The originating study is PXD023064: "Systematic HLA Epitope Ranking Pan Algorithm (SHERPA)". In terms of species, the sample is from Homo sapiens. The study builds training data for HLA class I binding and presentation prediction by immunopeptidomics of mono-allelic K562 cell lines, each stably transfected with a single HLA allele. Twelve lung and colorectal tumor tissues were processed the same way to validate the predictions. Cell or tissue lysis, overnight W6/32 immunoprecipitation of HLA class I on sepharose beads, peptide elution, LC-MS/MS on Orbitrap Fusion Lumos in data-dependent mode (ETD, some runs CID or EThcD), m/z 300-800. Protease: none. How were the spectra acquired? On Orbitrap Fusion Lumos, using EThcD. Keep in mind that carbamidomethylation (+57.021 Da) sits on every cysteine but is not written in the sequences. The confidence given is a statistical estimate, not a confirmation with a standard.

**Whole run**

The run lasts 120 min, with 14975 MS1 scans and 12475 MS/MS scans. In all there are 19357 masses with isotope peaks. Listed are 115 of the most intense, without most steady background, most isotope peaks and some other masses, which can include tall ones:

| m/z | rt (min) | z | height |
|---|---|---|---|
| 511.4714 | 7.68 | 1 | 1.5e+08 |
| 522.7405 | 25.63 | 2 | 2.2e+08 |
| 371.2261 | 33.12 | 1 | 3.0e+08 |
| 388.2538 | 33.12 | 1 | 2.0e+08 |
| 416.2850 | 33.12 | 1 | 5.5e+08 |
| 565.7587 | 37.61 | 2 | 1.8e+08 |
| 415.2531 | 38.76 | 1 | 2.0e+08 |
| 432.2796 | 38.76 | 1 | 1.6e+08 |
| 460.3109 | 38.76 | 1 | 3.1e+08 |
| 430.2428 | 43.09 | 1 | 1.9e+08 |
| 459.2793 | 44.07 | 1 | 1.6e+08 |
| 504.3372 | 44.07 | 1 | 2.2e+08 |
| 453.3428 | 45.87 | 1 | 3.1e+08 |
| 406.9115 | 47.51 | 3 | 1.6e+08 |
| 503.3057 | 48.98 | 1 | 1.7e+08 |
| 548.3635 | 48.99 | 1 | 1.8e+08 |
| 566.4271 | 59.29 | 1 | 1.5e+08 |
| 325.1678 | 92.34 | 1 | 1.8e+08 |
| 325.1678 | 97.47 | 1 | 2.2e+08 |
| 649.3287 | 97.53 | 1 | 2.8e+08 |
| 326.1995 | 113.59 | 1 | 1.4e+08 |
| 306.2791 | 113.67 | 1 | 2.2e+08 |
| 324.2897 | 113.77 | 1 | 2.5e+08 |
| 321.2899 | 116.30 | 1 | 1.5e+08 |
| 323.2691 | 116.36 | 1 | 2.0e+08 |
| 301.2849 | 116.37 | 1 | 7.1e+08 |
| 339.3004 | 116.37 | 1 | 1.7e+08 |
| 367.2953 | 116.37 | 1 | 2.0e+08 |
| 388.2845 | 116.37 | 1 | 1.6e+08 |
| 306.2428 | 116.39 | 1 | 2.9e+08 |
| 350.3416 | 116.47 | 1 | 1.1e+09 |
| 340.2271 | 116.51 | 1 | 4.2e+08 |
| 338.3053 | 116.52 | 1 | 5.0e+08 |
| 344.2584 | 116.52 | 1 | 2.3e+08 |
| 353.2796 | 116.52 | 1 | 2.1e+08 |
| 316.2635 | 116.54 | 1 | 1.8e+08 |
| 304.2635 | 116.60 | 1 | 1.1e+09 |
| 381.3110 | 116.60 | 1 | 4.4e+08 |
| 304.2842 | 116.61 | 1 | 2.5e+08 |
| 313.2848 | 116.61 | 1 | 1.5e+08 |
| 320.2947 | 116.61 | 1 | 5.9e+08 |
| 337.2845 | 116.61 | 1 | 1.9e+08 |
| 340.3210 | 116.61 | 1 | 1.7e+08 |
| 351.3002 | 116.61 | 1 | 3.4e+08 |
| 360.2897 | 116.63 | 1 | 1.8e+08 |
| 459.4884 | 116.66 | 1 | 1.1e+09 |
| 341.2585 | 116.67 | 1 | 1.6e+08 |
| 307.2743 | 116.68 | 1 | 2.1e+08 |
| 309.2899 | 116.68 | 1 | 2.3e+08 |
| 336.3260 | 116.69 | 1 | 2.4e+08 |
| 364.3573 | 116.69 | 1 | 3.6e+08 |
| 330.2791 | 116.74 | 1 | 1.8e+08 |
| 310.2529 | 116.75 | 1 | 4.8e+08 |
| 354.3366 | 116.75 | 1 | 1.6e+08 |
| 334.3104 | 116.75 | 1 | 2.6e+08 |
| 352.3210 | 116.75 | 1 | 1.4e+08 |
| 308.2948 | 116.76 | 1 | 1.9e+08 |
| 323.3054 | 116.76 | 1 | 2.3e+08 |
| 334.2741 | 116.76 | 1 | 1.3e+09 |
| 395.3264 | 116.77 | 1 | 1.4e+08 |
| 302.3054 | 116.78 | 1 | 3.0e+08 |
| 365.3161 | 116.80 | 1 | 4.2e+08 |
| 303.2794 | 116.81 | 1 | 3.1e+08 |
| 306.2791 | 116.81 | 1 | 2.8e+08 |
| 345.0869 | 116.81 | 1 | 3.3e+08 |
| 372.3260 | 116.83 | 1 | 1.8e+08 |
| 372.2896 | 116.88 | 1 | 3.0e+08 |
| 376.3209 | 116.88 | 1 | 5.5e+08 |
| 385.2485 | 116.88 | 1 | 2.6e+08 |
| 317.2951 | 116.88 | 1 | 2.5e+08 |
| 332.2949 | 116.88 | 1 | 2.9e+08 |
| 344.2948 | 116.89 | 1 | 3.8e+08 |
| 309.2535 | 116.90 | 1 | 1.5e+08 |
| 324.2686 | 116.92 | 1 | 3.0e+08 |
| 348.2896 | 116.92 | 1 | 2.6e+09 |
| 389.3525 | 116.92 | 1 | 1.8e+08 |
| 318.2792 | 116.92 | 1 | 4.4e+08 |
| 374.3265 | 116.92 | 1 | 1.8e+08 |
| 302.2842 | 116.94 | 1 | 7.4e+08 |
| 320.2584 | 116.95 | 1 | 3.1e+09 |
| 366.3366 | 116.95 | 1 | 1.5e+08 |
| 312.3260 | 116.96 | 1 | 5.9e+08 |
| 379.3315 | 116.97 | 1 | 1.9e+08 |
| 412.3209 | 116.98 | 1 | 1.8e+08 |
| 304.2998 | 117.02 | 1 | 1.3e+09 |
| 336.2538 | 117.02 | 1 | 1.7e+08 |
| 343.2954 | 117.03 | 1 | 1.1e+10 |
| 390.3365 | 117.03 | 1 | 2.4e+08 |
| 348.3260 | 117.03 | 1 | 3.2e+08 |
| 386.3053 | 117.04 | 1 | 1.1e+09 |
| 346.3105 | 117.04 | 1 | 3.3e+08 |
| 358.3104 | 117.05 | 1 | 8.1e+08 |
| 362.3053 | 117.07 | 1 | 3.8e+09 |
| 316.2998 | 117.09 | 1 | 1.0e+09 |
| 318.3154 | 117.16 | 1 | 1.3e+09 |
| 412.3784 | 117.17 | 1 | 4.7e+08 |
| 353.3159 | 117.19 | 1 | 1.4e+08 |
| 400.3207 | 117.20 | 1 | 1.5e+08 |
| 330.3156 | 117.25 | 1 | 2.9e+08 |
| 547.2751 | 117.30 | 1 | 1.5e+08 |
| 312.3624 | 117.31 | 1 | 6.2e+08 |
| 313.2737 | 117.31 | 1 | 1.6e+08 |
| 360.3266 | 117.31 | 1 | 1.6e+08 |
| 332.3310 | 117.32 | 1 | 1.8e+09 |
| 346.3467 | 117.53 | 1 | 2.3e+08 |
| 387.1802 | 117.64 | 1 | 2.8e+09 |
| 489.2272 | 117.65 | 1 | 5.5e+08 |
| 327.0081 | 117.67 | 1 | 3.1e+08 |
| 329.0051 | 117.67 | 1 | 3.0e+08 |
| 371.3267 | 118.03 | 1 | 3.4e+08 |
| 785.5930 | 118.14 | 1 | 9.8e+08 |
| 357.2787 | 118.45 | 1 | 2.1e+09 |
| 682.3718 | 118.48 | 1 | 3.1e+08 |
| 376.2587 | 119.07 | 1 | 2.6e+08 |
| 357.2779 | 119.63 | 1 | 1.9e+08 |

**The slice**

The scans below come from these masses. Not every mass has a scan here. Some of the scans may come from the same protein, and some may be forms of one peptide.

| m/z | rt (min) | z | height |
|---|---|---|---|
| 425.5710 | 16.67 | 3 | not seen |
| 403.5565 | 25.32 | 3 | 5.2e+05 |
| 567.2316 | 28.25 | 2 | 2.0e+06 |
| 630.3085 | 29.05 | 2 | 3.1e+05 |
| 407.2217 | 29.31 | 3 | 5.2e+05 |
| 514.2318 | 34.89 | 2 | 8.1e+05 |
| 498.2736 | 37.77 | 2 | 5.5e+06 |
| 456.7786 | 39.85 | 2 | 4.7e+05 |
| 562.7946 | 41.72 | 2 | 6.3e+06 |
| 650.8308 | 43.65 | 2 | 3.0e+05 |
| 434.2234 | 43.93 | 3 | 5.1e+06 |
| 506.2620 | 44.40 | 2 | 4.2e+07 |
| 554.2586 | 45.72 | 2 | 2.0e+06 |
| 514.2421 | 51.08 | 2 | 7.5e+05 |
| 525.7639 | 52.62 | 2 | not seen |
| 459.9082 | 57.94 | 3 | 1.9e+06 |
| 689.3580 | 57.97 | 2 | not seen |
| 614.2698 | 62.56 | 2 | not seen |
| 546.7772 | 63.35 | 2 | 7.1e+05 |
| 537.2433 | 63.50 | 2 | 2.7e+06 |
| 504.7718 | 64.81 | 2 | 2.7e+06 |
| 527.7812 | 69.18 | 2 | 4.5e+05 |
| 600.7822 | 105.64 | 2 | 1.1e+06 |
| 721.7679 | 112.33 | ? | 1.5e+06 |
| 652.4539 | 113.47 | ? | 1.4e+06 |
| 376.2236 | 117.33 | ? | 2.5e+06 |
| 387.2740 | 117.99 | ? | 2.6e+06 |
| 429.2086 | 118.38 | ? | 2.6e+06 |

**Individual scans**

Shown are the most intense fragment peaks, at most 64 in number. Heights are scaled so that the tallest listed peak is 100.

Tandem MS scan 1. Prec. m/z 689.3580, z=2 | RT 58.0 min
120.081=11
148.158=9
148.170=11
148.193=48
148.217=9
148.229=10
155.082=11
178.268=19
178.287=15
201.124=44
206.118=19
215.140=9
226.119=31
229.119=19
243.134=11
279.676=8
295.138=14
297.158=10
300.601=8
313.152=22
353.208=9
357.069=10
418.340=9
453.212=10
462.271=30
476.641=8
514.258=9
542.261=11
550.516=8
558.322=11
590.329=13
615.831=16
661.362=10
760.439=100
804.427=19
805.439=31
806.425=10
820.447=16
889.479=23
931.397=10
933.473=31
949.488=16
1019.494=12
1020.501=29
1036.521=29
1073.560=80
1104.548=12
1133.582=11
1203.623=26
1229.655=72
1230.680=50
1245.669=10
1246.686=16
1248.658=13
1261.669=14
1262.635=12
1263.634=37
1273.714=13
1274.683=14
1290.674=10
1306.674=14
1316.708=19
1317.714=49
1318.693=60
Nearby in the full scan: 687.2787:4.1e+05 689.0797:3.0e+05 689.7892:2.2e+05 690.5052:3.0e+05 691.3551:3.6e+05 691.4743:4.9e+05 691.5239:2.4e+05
Top candidate: DLISEDVQRRF (99%)
From: Rho guanine nucleotide exchange factor 1 (ARHGEF1, Q92888)
Identified fragments: 1073.560 (c9), 1229.655 (c10), 201.124 (a2), 933.473 (z7), 805.439 (z6+H), 462.271 (z3), 1036.521 (y8), 1020.501 (z8), 804.427 (z6), 229.119 (b2), 949.488 (y7), 1246.686 (z10), 820.447 (y6), 590.329 (z4), 1019.494 (y8-NH3), 120.081 (immonium F), 1133.582 (z9), 1245.669 (y10-NH3), 353.208 (y5^2+)

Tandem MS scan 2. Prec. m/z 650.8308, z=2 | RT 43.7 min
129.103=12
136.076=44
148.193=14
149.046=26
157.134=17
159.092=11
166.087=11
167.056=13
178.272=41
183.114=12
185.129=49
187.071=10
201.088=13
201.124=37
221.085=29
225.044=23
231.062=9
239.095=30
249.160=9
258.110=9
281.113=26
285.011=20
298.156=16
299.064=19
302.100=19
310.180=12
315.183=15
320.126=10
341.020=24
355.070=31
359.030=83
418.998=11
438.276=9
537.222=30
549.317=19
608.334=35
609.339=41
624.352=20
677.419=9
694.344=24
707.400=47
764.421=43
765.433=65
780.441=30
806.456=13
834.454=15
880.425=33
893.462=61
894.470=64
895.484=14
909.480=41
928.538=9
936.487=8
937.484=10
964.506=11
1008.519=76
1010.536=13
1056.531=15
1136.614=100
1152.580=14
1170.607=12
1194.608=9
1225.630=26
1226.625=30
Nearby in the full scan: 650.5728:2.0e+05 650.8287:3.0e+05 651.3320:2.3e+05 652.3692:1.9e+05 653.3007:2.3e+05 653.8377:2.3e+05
Top candidate: EVYEGVWKKY (99%)
From: Tyrosine-protein kinase ABL1 (ABL1, P00519)
Identified fragments: 1136.614 (c9), 1008.519 (c8), 765.433 (z6+H), 894.470 (z7+H), 893.462 (z7), 707.400 (z5), 136.076 (immonium Y), 764.421 (z6), 909.480 (y7), 609.339 (z4+H), 201.124 (a2), 608.334 (z4), 880.425 (c7), 780.441 (y6), 694.344 (c6), 624.352 (y4), 1056.531 (z8), 310.180 (y2), 159.092 (immonium W), 438.276 (y3)

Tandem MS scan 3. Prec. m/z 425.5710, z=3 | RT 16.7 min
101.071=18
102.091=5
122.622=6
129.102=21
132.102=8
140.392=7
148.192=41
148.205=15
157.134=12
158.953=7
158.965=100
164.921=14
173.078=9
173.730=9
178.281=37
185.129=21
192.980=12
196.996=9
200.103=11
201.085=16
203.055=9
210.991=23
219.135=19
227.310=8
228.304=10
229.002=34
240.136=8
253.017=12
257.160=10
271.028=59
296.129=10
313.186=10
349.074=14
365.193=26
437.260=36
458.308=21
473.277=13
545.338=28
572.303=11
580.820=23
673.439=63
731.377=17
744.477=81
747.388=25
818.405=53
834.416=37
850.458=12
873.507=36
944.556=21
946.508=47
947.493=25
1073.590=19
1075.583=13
Top candidate: IAQKSKAEAESL (99%)
From: Keratin, type II cytoskeletal 1 (KRT1, P04264) (or a close relative)
Identified fragments: 744.477 (c7), 673.439 (c6), 818.405 (z8), 946.508 (z9), 834.416 (y8), 437.260 (c8^2+), 873.507 (c8), 545.338 (c5), 365.193 (y7-H2O^2+), 747.388 (y7), 580.820 (c11^2+), 185.129 (b2), 458.308 (c4), 944.556 (c9), 1073.590 (c10), 219.135 (y2), 101.071 (immonium Q), 731.377 (z7), 201.085 (internal AE), 157.134 (a2), 572.303 (b11^2+), 200.103 (internal AQ), 313.186 (b3), 257.160 (internal QK), 132.102 (y1)

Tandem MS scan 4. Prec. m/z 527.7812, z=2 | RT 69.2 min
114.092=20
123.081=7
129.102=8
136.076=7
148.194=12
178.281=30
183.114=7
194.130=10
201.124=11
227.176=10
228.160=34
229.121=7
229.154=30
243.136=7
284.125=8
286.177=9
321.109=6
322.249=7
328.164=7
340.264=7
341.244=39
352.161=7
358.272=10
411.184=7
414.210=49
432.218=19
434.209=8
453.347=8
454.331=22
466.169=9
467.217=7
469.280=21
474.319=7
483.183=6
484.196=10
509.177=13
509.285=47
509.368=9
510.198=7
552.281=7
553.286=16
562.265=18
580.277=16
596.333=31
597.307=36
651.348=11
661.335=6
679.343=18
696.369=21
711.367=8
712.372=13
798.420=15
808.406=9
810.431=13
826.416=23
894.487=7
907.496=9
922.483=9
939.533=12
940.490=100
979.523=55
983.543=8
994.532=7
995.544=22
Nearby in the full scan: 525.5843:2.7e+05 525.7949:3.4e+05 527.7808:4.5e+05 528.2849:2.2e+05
Top candidate: EVVDHVFPL (99%)
From: Phosphatidate phosphatase LPIN1 (LPIN1, Q14693)
Identified fragments: 940.490 (c8), 597.307 (c5), 596.333 (z5), 229.154 (y2), 826.416 (b7), 696.369 (c6), 114.092 (y1-H2O), 562.265 (b5-H2O), 679.343 (b6), 580.277 (b5), 798.420 (a7), 810.431 (z7), 712.372 (z6+H), 651.348 (a6), 201.124 (a2), 907.496 (y8-H2O), 808.406 (b7-H2O), 711.367 (z6), 229.121 (b2), 352.161 (internal VDH), 552.281 (a5), 661.335 (b6-H2O)

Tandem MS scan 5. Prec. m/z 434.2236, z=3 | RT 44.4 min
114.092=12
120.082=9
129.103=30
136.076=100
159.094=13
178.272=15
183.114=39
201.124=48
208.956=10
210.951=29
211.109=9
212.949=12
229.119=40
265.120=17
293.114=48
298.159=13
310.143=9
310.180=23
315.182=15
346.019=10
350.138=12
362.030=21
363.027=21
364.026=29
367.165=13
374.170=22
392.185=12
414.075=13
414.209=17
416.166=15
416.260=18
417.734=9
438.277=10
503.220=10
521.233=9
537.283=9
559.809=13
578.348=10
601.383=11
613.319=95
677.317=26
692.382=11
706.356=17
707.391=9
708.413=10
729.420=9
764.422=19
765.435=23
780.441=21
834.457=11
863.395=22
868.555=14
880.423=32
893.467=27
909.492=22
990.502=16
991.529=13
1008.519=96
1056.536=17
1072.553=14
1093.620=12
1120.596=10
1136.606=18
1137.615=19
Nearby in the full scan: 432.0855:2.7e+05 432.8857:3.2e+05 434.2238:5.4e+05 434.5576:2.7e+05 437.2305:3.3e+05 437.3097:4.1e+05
The same neutral mass as scan 2, at another charge. Shared peaks include scan 2's y2, y3, y6, y7, z5, z6, z7 and z8.
Top candidate: EVYEGVWKKY (99%)
From: Tyrosine-protein kinase ABL1 (ABL1, P00519)
Identified fragments: 136.076 (immonium Y), 1008.519 (c8), 293.114 (internal YE), 201.124 (a2), 229.119 (b2), 880.423 (c7), 893.467 (z7), 677.317 (b6), 310.180 (y2), 765.435 (z6+H), 863.395 (b7), 909.492 (y7), 374.170 (b3-H2O), 780.441 (y6), 1137.615 (c9 M+1), 764.422 (z6), 1136.606 (c9), 1056.536 (z8), 265.120 (internal YE-CO), 315.182 (internal WK), 1072.553 (y8), 159.094 (immonium W), 392.185 (b3), 350.138 (internal YEG), 708.413 (z5+H), 503.220 (b4-H2O), 438.277 (y3), 521.233 (b4), 211.109 (b2-H2O), 707.391 (z5)

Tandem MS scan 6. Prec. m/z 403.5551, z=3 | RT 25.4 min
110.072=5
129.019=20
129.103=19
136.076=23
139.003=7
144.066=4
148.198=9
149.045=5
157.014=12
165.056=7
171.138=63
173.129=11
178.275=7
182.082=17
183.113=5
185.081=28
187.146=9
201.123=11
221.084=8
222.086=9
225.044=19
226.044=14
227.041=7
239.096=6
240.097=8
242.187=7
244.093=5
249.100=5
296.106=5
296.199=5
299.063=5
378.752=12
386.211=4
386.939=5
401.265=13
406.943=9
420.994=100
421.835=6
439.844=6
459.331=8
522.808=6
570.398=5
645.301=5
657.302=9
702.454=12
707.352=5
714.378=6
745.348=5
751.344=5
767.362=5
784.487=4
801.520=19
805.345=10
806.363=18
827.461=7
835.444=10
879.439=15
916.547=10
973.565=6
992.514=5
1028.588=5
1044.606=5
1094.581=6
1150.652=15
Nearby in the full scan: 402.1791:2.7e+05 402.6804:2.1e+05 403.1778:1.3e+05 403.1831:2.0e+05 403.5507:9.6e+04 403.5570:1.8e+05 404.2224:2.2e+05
Top candidate: VTIKKDVDGAY (99%)
From: Keratin, type II cytoskeletal 1 (KRT1, P04264) (or a close relative)
Identified fragments: 136.076 (immonium Y), 801.520 (c7), 182.082 (y1), 879.439 (z8), 401.265 (c7^2+), 702.454 (c6), 173.129 (a2), 201.123 (b2), 916.547 (c8), 459.331 (c4), 973.565 (c9), 522.808 (c10^2+), 1094.581 (z10+H), 751.344 (z7), 183.113 (b2-H2O), 1044.606 (c10), 296.199 (b3-H2O), 570.398 (b5), 244.093 (internal DGA), 992.514 (z9), 767.362 (y7), 784.487 (b7)

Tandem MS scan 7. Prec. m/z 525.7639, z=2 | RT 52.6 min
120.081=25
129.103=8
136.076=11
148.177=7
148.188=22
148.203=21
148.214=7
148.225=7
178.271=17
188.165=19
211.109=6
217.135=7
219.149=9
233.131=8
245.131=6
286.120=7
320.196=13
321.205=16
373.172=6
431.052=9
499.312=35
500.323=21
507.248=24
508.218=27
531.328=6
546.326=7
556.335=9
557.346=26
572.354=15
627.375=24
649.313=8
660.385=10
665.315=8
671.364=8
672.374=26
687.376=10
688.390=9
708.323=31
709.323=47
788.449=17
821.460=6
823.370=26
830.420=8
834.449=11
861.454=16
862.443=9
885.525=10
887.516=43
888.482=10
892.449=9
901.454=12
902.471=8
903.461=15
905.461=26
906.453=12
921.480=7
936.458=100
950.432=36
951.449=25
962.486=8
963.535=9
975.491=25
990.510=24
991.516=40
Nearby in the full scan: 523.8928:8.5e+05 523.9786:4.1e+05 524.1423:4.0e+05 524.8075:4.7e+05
Top candidate: ESFDGRNIL (99%)
From: Activating signal cointegrator 1 complex subunit 1 (ASCC1, Q8N9N2)
Identified fragments: 936.458 (c8), 709.323 (c6), 499.312 (z4), 708.323 (c6-H), 823.370 (c7), 905.461 (z8), 120.081 (immonium F), 500.323 (z4+H), 903.461 (y8-H2O), 572.354 (y5), 834.449 (y7), 687.376 (y6), 556.335 (z5), 671.364 (z6), 921.480 (y8)

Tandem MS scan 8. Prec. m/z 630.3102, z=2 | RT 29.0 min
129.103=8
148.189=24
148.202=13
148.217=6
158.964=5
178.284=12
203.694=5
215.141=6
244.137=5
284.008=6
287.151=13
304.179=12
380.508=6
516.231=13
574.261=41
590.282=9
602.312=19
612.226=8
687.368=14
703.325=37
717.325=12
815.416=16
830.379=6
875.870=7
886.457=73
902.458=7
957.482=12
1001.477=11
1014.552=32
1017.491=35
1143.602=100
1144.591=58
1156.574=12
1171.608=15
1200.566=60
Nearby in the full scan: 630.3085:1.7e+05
Top candidate: LEDALQQAKED (99%)
From: Keratin, type II cytoskeletal 1 (KRT1, P04264) (or a close relative)
Identified fragments: 1143.602 (c10), 886.457 (c8), 574.261 (z5), 703.325 (z6+H), 1017.491 (y9), 1014.552 (c9), 815.416 (c7), 687.368 (c6), 1001.477 (z9), 590.282 (y5), 902.458 (y8), 215.141 (a2)

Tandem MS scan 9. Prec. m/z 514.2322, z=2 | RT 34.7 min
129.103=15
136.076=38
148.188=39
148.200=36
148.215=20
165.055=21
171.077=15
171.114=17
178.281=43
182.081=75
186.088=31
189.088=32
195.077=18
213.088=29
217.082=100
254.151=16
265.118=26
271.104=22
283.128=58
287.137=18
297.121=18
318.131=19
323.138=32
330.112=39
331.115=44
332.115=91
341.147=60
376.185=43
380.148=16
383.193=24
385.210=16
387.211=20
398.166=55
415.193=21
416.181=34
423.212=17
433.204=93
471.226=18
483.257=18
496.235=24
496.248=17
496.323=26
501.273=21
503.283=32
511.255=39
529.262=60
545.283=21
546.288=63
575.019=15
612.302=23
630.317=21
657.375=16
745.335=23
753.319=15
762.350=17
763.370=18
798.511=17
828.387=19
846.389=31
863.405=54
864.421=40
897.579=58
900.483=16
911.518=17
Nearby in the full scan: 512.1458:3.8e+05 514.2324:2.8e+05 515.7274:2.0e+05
Top candidate: ETQGITDTY (99%)
From: Acetyl-coenzyme A transporter 1 (SLC33A1, O00400)
Identified fragments: 217.082 (internal TD), 433.204 (c4), 182.081 (y1), 546.288 (c5), 341.147 (b3-H2O), 529.262 (b5), 283.128 (y2), 398.166 (b4-H2O), 863.405 (c8), 376.185 (c3), 511.255 (b5-H2O), 136.076 (immonium Y), 416.181 (b4), 189.088 (internal TD-CO), 846.389 (b8), 186.088 (internal QG), 213.088 (b2-H2O), 265.118 (y2-H2O), 612.302 (b6-H2O), 745.335 (b7), 545.283 (c5-H), 630.317 (b6), 318.131 (internal TDT), 828.387 (b8-H2O), 287.137 (internal TQG), 171.114 (internal GI), 762.350 (c7), 380.148 (y3-H2O)

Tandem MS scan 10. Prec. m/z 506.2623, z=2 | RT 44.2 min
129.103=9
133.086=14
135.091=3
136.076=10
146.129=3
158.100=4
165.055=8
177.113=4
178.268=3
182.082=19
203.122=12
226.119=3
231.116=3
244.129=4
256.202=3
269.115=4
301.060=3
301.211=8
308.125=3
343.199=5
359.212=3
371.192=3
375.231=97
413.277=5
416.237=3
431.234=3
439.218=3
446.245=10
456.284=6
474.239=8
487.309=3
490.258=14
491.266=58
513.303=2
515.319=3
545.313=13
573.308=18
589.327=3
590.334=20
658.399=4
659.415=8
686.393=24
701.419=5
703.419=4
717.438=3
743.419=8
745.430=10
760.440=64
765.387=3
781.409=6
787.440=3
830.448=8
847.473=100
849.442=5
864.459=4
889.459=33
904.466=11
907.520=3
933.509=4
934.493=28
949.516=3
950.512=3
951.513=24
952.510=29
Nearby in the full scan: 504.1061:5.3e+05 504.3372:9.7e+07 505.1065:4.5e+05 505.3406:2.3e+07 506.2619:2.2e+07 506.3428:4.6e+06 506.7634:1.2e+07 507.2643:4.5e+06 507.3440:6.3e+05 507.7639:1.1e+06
Top candidate: MVKDVIGSY (99%)
From: Necdin (NDN, Q99608)
Identified fragments: 847.473 (c8), 375.231 (c3-H), 760.440 (c7), 491.266 (c4), 686.393 (b6), 590.334 (c5), 182.082 (y1), 573.308 (b5), 490.258 (c4-H), 545.313 (a5), 203.122 (a2), 136.076 (immonium Y), 446.245 (a4), 830.448 (b8), 474.239 (b4), 743.419 (b7), 456.284 (internal KDVI), 781.409 (y7), 343.199 (internal VKD), 864.459 (z8), 658.399 (a6), 269.115 (y2), 703.419 (c6), 244.129 (internal KD), 439.218 (y4), 308.125 (y3-H2O), 359.212 (b3), 765.387 (z7), 589.327 (c5-H), 231.116 (b2)

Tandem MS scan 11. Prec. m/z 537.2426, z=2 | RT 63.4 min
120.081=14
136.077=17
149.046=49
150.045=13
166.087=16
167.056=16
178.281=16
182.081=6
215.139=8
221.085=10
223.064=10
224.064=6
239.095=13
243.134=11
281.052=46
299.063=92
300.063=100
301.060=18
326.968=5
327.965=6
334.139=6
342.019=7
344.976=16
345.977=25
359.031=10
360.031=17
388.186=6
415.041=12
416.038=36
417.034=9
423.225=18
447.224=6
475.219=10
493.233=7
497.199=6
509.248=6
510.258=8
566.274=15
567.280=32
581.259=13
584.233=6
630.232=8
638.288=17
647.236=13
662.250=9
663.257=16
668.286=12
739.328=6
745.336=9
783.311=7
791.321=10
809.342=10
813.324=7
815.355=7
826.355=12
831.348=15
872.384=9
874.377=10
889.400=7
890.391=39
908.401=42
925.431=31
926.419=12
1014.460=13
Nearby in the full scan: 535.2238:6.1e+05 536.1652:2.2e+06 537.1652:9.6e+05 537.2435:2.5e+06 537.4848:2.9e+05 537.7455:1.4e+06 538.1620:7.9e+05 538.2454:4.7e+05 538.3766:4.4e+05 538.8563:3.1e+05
Top candidate: EIYSGDGSVF (99%)
From: Uncharacterized protein C5orf34 (C5orf34, Q96MH7)
Identified fragments: 908.401 (b9), 890.391 (b9-H2O), 567.280 (c5), 925.431 (c9), 423.225 (c3), 136.077 (immonium Y), 166.087 (y1), 566.274 (c5-H), 831.348 (y8), 120.081 (immonium F), 581.259 (y6), 926.419 (y9-H2O), 826.355 (c8), 668.286 (y7), 243.134 (b2), 809.342 (b8), 475.219 (b4-H2O), 791.321 (b8-H2O), 510.258 (c4), 215.139 (a2), 493.233 (b4), 388.186 (b3-H2O), 739.328 (c7), 509.248 (c4-H)

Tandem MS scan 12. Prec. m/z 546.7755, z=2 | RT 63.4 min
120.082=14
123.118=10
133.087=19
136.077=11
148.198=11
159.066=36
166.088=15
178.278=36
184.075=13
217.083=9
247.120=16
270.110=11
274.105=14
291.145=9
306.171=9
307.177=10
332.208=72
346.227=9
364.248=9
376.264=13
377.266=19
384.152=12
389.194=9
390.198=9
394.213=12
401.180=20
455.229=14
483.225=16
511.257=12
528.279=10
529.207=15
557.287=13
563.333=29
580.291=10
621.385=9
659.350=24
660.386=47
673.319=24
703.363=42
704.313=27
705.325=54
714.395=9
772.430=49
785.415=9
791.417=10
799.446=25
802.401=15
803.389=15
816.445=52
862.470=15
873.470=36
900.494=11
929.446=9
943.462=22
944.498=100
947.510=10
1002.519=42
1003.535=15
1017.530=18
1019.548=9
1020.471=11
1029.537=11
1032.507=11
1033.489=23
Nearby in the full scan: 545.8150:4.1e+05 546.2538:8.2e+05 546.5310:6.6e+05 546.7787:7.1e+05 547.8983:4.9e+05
Top candidate: ETAMPRLGAF (90%)
From: DNA replication complex GINS protein PSF3 (GINS3, Q9BRX5)
Identified fragments: 944.498 (c9), 816.445 (c7), 660.386 (y6), 703.363 (c6), 873.470 (c8), 563.333 (y5), 247.120 (c2-H), 862.470 (y8), 166.088 (y1), 120.082 (immonium F), 455.229 (b9-H2O^2+), 947.510 (z9), 791.417 (y7)

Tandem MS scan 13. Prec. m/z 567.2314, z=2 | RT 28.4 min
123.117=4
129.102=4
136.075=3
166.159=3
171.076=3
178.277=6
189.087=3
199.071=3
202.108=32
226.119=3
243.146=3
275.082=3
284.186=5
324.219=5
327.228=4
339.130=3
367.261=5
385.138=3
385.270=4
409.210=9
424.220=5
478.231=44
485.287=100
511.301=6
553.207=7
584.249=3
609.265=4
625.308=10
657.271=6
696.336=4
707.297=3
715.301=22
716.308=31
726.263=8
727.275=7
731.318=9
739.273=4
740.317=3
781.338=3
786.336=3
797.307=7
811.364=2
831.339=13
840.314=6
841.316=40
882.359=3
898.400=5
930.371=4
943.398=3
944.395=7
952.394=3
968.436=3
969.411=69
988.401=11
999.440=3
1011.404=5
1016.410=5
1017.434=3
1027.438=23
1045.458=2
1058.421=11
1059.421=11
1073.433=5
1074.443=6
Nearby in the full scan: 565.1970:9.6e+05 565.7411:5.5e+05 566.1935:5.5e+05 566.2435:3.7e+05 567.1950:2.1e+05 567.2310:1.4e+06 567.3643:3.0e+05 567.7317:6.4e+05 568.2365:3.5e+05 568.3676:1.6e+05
Top candidate: ESADFCNKY (99%)
From: Acetyl-coenzyme A transporter 1 (SLC33A1, O00400)
Identified fragments: 969.411 (c8), 841.316 (c7), 716.308 (z5+H), 715.301 (z5), 831.339 (z6+H), 988.401 (z8), 409.210 (z3+H), 731.318 (y5), 726.263 (c6-H), 727.275 (c6), 840.314 (c7-H), 424.220 (y3), 199.071 (b2-H2O), 952.394 (b8), 385.138 (b4-H2O), 136.075 (immonium Y), 189.087 (a2), 584.249 (y4)

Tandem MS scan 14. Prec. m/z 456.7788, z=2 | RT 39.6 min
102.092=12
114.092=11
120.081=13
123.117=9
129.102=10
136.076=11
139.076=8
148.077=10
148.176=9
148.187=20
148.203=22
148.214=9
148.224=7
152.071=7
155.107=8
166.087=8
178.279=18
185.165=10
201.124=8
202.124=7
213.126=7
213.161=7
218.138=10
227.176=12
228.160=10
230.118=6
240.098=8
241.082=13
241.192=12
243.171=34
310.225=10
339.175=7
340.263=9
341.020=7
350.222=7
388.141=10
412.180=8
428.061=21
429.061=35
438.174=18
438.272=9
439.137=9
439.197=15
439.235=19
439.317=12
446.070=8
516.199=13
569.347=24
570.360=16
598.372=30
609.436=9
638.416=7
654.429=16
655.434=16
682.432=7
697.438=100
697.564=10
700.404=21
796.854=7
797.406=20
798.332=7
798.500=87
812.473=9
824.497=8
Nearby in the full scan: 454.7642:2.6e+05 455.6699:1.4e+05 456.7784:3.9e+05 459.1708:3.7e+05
Top candidate: no peptide assigned

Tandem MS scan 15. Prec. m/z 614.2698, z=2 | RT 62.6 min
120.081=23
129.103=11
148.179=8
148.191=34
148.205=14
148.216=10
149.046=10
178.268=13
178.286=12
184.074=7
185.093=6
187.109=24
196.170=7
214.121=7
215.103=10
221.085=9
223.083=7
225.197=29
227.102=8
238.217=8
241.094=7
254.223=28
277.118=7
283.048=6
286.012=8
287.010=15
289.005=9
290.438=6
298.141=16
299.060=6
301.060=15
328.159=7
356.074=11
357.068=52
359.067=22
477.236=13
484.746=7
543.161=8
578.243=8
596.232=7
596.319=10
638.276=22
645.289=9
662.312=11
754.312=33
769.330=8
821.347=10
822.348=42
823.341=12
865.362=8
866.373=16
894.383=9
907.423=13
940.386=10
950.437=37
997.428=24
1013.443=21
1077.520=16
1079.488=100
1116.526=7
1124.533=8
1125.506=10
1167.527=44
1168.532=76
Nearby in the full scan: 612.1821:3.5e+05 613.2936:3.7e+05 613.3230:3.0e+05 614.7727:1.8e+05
Top candidate: DVFPDACKEF (99%)
From: 3-hydroxyisobutyrate dehydrogenase, mitochondrial (HIBADH, P31937)
Identified fragments: 1079.488 (c9), 822.348 (c7), 950.437 (c8), 754.312 (z6+H), 187.109 (a2), 997.428 (z8), 120.081 (immonium F), 638.276 (z5), 1013.443 (y8), 866.373 (y7), 662.312 (c6), 215.103 (b2), 645.289 (b6), 769.330 (y6), 277.118 (y2-H2O)

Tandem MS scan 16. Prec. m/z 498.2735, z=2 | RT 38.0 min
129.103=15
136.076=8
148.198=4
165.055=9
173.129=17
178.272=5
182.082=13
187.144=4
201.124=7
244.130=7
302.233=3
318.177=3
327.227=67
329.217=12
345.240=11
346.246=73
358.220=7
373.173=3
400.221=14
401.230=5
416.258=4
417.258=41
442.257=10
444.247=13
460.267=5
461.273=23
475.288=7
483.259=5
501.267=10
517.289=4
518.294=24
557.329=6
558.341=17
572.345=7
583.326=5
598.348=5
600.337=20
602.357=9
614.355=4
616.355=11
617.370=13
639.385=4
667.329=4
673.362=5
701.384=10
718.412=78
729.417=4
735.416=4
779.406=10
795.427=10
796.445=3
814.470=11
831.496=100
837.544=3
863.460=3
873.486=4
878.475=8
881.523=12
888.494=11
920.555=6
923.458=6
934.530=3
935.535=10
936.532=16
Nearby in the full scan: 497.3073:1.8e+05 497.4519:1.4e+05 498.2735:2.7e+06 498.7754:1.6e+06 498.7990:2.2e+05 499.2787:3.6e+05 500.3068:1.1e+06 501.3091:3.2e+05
Top candidate: TVKDGVTLY (99%)
From: Structural maintenance of chromosomes flexible hinge domain-containing protein 1 (SMCHD1, A6NHR9)
Identified fragments: 831.496 (c8), 718.412 (c7), 346.246 (c3), 518.294 (c5), 461.273 (c4), 600.337 (b6), 173.129 (a2), 400.221 (internal VKDG), 182.082 (y1), 444.247 (b4), 329.217 (b3), 616.355 (c6-H), 345.240 (c3-H), 814.470 (b8), 701.384 (b7), 795.427 (y7), 779.406 (z7), 501.267 (b5), 136.076 (immonium Y), 878.475 (z8), 201.124 (b2), 244.130 (internal KD), 572.345 (a6), 460.267 (c4-H), 483.259 (b5-H2O), 667.329 (y6), 517.289 (c5-H), 373.173 (internal DGVT)

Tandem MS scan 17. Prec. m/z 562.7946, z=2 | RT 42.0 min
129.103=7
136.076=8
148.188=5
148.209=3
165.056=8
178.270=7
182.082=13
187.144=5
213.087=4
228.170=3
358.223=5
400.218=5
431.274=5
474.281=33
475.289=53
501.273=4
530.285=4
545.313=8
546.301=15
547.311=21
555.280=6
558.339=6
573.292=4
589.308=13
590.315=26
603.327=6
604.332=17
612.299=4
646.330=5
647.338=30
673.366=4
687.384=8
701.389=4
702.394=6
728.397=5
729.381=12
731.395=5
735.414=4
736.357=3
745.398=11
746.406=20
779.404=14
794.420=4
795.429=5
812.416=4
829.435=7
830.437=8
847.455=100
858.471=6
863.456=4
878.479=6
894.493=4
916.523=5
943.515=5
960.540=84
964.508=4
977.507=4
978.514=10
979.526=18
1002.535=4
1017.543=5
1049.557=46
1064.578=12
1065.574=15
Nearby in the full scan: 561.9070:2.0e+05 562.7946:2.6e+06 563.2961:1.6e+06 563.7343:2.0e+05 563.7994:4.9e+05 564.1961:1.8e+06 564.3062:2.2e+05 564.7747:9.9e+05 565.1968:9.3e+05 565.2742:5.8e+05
Compared with scan 16, the neutral mass is about 129.04 Da heavier. The peaks in common include scan 16's y1, y7, z7 and z8. Moved by the same mass: scan 16's b4 to 573.292 (b5 here), b6 to 729.381 (b7 here), b7 to 830.437 (b8 here), b8 to 943.515 (b9 here), c3 to 475.289 (c4 here).
Top candidate: ETVKDGVTLY (99%)
From: Structural maintenance of chromosomes flexible hinge domain-containing protein 1 (SMCHD1, A6NHR9)
Identified fragments: 847.455 (c8), 960.540 (c9), 475.289 (c4), 474.281 (c4-H), 647.338 (c6), 590.315 (c5), 746.406 (c7), 979.526 (z9), 779.404 (z7), 589.308 (c5-H), 182.082 (y1), 729.381 (b7), 745.398 (c7-H), 978.514 (y9-NH3), 136.076 (immonium Y), 830.437 (b8), 878.479 (z8), 555.280 (b5-H2O), 400.218 (internal VKDG), 943.515 (b9), 646.330 (c6-H), 795.429 (y7), 894.493 (y8), 701.389 (a7), 573.292 (b5), 812.416 (b8-H2O), 213.087 (b2-H2O), 612.299 (b6-H2O), 228.170 (internal VK)

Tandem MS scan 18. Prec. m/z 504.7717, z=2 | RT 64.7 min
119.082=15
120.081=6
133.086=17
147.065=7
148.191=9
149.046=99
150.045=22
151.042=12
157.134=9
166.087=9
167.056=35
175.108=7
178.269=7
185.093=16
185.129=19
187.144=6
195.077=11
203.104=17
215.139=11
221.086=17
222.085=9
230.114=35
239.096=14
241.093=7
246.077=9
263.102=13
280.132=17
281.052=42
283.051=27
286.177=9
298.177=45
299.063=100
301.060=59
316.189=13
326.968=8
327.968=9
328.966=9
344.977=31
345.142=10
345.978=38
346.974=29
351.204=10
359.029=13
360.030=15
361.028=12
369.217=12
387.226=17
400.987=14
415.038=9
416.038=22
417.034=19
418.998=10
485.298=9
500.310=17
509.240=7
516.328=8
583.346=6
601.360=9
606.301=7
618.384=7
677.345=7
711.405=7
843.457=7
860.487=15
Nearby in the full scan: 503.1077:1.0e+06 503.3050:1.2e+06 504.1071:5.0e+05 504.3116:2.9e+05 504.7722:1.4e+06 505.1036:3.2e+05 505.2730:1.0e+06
Top candidate: TTIAITQNF (99%)
From: Bifunctional arginine demethylase and lysyl-hydroxylase JMJD6 (JMJD6, Q6NYC1)
Identified fragments: 298.177 (b3-H2O), 203.104 (b2), 387.226 (b4), 500.310 (b5), 280.132 (y2), 185.093 (b2-H2O), 860.487 (c8), 119.082 (c1), 316.189 (b3), 263.102 (y2-NH3), 369.217 (b4-H2O), 166.087 (y1), 286.177 (internal TIA), 601.360 (b6), 516.328 (c5-H), 175.108 (a2), 843.457 (b8), 618.384 (c6), 606.301 (z5), 677.345 (z6), 711.405 (b7-H2O), 509.240 (y4), 583.346 (b6-H2O), 120.081 (immonium F)

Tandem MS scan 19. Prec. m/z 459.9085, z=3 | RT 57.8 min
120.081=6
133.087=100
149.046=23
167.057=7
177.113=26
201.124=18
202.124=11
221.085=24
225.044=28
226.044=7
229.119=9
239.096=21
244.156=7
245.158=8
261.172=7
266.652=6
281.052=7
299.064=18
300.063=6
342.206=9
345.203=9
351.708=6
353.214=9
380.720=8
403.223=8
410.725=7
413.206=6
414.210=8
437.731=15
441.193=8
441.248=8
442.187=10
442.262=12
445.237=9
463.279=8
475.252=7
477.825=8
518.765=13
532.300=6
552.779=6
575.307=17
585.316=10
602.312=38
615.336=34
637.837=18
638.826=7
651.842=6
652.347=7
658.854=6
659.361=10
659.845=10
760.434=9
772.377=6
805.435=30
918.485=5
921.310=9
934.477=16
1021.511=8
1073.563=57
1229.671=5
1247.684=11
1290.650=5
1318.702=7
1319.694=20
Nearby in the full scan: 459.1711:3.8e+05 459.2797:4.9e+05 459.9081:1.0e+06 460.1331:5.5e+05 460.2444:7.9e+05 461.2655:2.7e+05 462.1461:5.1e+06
The same neutral mass as scan 1, in a different charge state and at about the same time. Recurring here: scan 1's b2, c9, c10 and y5^2+.
Top candidate: DLISEDVQRRF (99%)
From: Rho guanine nucleotide exchange factor 1 (ARHGEF1, Q92888)
Identified fragments: 1073.563 (c9), 615.336 (c10^2+), 805.435 (z6+H), 201.124 (a2), 575.307 (c5), 934.477 (z7+H), 518.765 (y8^2+), 1247.684 (z10+H), 345.203 (z5^2+), 342.206 (b3), 353.214 (y5^2+), 229.119 (b2), 463.279 (z3+H), 1021.511 (z8+H), 475.252 (y7^2+), 410.725 (y6^2+), 120.081 (immonium F), 772.377 (b7), 1229.671 (c10)

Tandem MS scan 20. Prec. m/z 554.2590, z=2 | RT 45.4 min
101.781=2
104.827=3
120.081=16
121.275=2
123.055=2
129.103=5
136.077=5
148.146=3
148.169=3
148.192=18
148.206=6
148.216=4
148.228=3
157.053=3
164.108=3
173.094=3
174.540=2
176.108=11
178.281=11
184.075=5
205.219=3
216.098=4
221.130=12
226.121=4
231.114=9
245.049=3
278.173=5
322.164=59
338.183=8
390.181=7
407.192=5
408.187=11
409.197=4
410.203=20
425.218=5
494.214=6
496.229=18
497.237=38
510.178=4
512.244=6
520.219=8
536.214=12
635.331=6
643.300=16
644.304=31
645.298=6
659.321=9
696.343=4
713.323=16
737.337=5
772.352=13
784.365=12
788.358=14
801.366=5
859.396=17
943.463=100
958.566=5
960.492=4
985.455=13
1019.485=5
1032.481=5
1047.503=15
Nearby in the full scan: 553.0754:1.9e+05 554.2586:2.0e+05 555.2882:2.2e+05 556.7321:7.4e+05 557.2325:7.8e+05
Top candidate: FTAEFSSRY (99%)
From: FAS-associated factor 1 (FAF1, Q9UNN5)
Identified fragments: 943.463 (c8), 322.164 (z2), 497.237 (z4+H), 644.304 (z5+H), 410.203 (z3+H), 496.229 (z4), 859.396 (y7), 643.300 (z5), 120.081 (immonium F), 788.358 (y6), 772.352 (z6), 221.130 (a2), 408.187 (y3-NH3), 659.321 (y5), 231.114 (b2-H2O), 338.183 (y2), 512.244 (y4), 425.218 (y3), 136.077 (immonium Y), 409.197 (z3), 173.094 (internal TA)

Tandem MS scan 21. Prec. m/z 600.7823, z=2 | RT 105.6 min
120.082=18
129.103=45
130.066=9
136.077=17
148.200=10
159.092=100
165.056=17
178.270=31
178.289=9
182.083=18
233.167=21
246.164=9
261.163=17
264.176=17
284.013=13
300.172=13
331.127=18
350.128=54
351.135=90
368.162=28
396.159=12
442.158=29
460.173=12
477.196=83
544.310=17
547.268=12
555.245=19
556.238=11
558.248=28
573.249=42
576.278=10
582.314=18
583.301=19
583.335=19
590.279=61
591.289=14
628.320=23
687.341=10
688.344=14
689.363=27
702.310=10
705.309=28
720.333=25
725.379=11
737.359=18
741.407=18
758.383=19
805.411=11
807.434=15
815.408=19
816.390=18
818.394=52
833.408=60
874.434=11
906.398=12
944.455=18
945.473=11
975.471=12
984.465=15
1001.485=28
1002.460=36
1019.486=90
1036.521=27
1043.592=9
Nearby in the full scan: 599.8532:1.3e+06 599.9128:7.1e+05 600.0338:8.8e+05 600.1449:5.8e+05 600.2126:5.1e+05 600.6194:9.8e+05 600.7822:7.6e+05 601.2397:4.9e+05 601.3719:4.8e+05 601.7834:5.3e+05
Top candidate: ETNDIFLWY (99%)
From: BTB/POZ domain-containing protein 3 (BTBD3, Q9Y2F9)
Identified fragments: 159.092 (immonium W), 1019.486 (b8), 477.196 (c4), 590.279 (c5), 833.408 (b7), 573.249 (b5), 1002.460 (b8-NH3), 442.158 (b4-H2O), 368.162 (y2), 1001.485 (b8-H2O), 1036.521 (c8), 720.333 (b6), 628.320 (y4), 233.167 (internal IF-CO), 555.245 (b5-H2O), 815.408 (b7-H2O), 741.407 (y5), 331.127 (internal TND), 816.390 (b7-NH3), 182.083 (y1), 120.082 (immonium F), 737.359 (c6), 261.163 (internal IF), 136.077 (immonium Y), 300.172 (internal LW), 460.173 (b4), 805.411 (a7), 725.379 (z5), 556.238 (b5-NH3), 702.310 (b6-H2O)

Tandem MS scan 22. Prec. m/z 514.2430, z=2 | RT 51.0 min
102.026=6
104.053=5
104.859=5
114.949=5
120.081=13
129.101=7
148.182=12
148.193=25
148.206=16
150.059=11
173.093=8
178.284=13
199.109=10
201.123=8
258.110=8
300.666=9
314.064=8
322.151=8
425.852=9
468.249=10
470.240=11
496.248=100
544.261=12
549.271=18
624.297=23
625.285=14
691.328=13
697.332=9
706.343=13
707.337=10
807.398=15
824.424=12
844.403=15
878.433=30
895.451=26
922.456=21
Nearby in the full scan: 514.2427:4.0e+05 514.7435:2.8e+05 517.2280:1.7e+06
Top candidate: FTTEQVTAM (85%); alternatively something unlisted (15%)
From: Heat shock 70 kDa protein 4 (HSPA4, P34932)
Identified fragments: 496.248 (c4), 878.433 (b8), 895.451 (c8), 624.297 (c5), 549.271 (y5), 807.398 (b7), 706.343 (b6), 120.081 (immonium F), 824.424 (c7), 150.059 (y1), 201.123 (internal VT), 173.093 (internal TA), 258.110 (internal EQ), 104.053 (immonium M)

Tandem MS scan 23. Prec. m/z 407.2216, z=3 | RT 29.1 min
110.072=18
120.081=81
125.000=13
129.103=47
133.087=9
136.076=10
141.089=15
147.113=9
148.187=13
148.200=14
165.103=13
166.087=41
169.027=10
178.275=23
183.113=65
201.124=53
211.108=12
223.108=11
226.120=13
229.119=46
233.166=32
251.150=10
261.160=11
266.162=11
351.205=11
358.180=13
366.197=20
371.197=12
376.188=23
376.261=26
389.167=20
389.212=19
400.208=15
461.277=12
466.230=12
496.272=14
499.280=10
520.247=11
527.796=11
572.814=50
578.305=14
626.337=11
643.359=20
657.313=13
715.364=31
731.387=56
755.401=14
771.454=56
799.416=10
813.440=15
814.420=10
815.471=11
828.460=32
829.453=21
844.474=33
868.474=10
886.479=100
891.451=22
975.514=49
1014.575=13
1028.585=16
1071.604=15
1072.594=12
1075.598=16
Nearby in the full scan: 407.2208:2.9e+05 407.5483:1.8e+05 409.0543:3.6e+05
Top candidate: EVFIHKDKGF (99%)
From: Non-POU domain-containing octamer-binding protein (NONO, Q15233)
Identified fragments: 886.479 (c7), 120.081 (immonium F), 731.387 (y6), 771.454 (c6), 201.124 (a2), 975.514 (z8), 229.119 (b2), 166.087 (y1), 844.474 (y7), 233.166 (internal FI-CO), 828.460 (z7), 715.364 (z6), 376.188 (b3), 643.359 (c5), 366.197 (y6^2+), 110.072 (immonium H), 1075.598 (z9+H), 1071.604 (c9), 496.272 (y8^2+), 578.305 (z5), 1014.575 (c8), 466.230 (y4), 211.108 (b2-H2O), 1072.594 (y9-H2O), 626.337 (b5), 266.162 (internal HK), 261.160 (internal FI), 351.205 (y3), 223.108 (y2), 527.796 (b9^2+), 251.150 (internal IH), 499.280 (b8^2+)

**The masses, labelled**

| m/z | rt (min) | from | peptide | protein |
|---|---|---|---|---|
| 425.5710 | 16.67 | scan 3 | IAQKSKAEAESL | KRT1 (or a close relative) |
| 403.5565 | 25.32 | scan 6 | VTIKKDVDGAY | KRT1 (or a close relative) |
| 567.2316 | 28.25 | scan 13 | ESADFCNKY | SLC33A1 |
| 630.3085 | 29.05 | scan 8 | LEDALQQAKED | KRT1 (or a close relative) |
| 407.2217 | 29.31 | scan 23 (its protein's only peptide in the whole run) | EVFIHKDKGF | NONO (rests on one peptide) |
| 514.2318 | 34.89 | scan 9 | ETQGITDTY | SLC33A1 |
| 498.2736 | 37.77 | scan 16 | TVKDGVTLY | SMCHD1 |
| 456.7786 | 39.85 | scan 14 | unknown | - |
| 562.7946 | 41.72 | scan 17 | ETVKDGVTLY | SMCHD1 |
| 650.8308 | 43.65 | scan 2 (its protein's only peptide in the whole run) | EVYEGVWKKY | ABL1 (rests on one peptide) |
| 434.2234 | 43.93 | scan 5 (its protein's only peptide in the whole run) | EVYEGVWKKY | ABL1 (rests on one peptide) |
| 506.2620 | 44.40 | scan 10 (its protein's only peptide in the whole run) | MVKDVIGSY | NDN (rests on one peptide) |
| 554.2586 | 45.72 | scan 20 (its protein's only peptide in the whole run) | FTAEFSSRY | FAF1 (rests on one peptide) |
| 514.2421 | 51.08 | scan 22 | FTTEQVTAM | HSPA4 |
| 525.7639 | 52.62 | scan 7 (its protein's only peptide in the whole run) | ESFDGRNIL | ASCC1 (rests on one peptide) |
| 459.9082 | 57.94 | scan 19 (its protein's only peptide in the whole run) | DLISEDVQRRF | ARHGEF1 (rests on one peptide) |
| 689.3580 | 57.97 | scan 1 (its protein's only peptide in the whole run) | DLISEDVQRRF | ARHGEF1 (rests on one peptide) |
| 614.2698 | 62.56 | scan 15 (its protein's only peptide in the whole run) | DVFPDACKEF | HIBADH (rests on one peptide) |
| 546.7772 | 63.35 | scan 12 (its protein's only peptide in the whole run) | ETAMPRLGAF | GINS3 (rests on one peptide) |
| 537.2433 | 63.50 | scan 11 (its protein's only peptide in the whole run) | EIYSGDGSVF | C5orf34 (rests on one peptide) |
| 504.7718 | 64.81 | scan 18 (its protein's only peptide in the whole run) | TTIAITQNF | JMJD6 (rests on one peptide) |
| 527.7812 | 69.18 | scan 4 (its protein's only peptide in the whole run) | EVVDHVFPL | LPIN1 (rests on one peptide) |
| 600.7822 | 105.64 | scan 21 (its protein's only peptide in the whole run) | ETNDIFLWY | BTBD3 (rests on one peptide) |
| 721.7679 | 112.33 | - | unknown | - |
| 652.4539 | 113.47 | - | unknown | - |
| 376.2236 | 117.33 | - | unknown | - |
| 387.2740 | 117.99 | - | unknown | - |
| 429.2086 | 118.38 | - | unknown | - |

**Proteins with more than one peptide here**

- Scans 3, 6 and 8: 3 peptides of Keratin, type II cytoskeletal 1 (KRT1, P04264). These scans cover residues 285-295, 361-372 and 447-457 of its 644 residues.
- Scans 9 and 13: 2 peptides of Acetyl-coenzyme A transporter 1 (SLC33A1, O00400). These scans cover residues 236-244 and 290-298 of its 549 residues.
- Scans 16 and 17: 2 peptides of Structural maintenance of chromosomes flexible hinge domain-containing protein 1 (SMCHD1, A6NHR9). These scans cover residues 89-98 of its 2005 residues.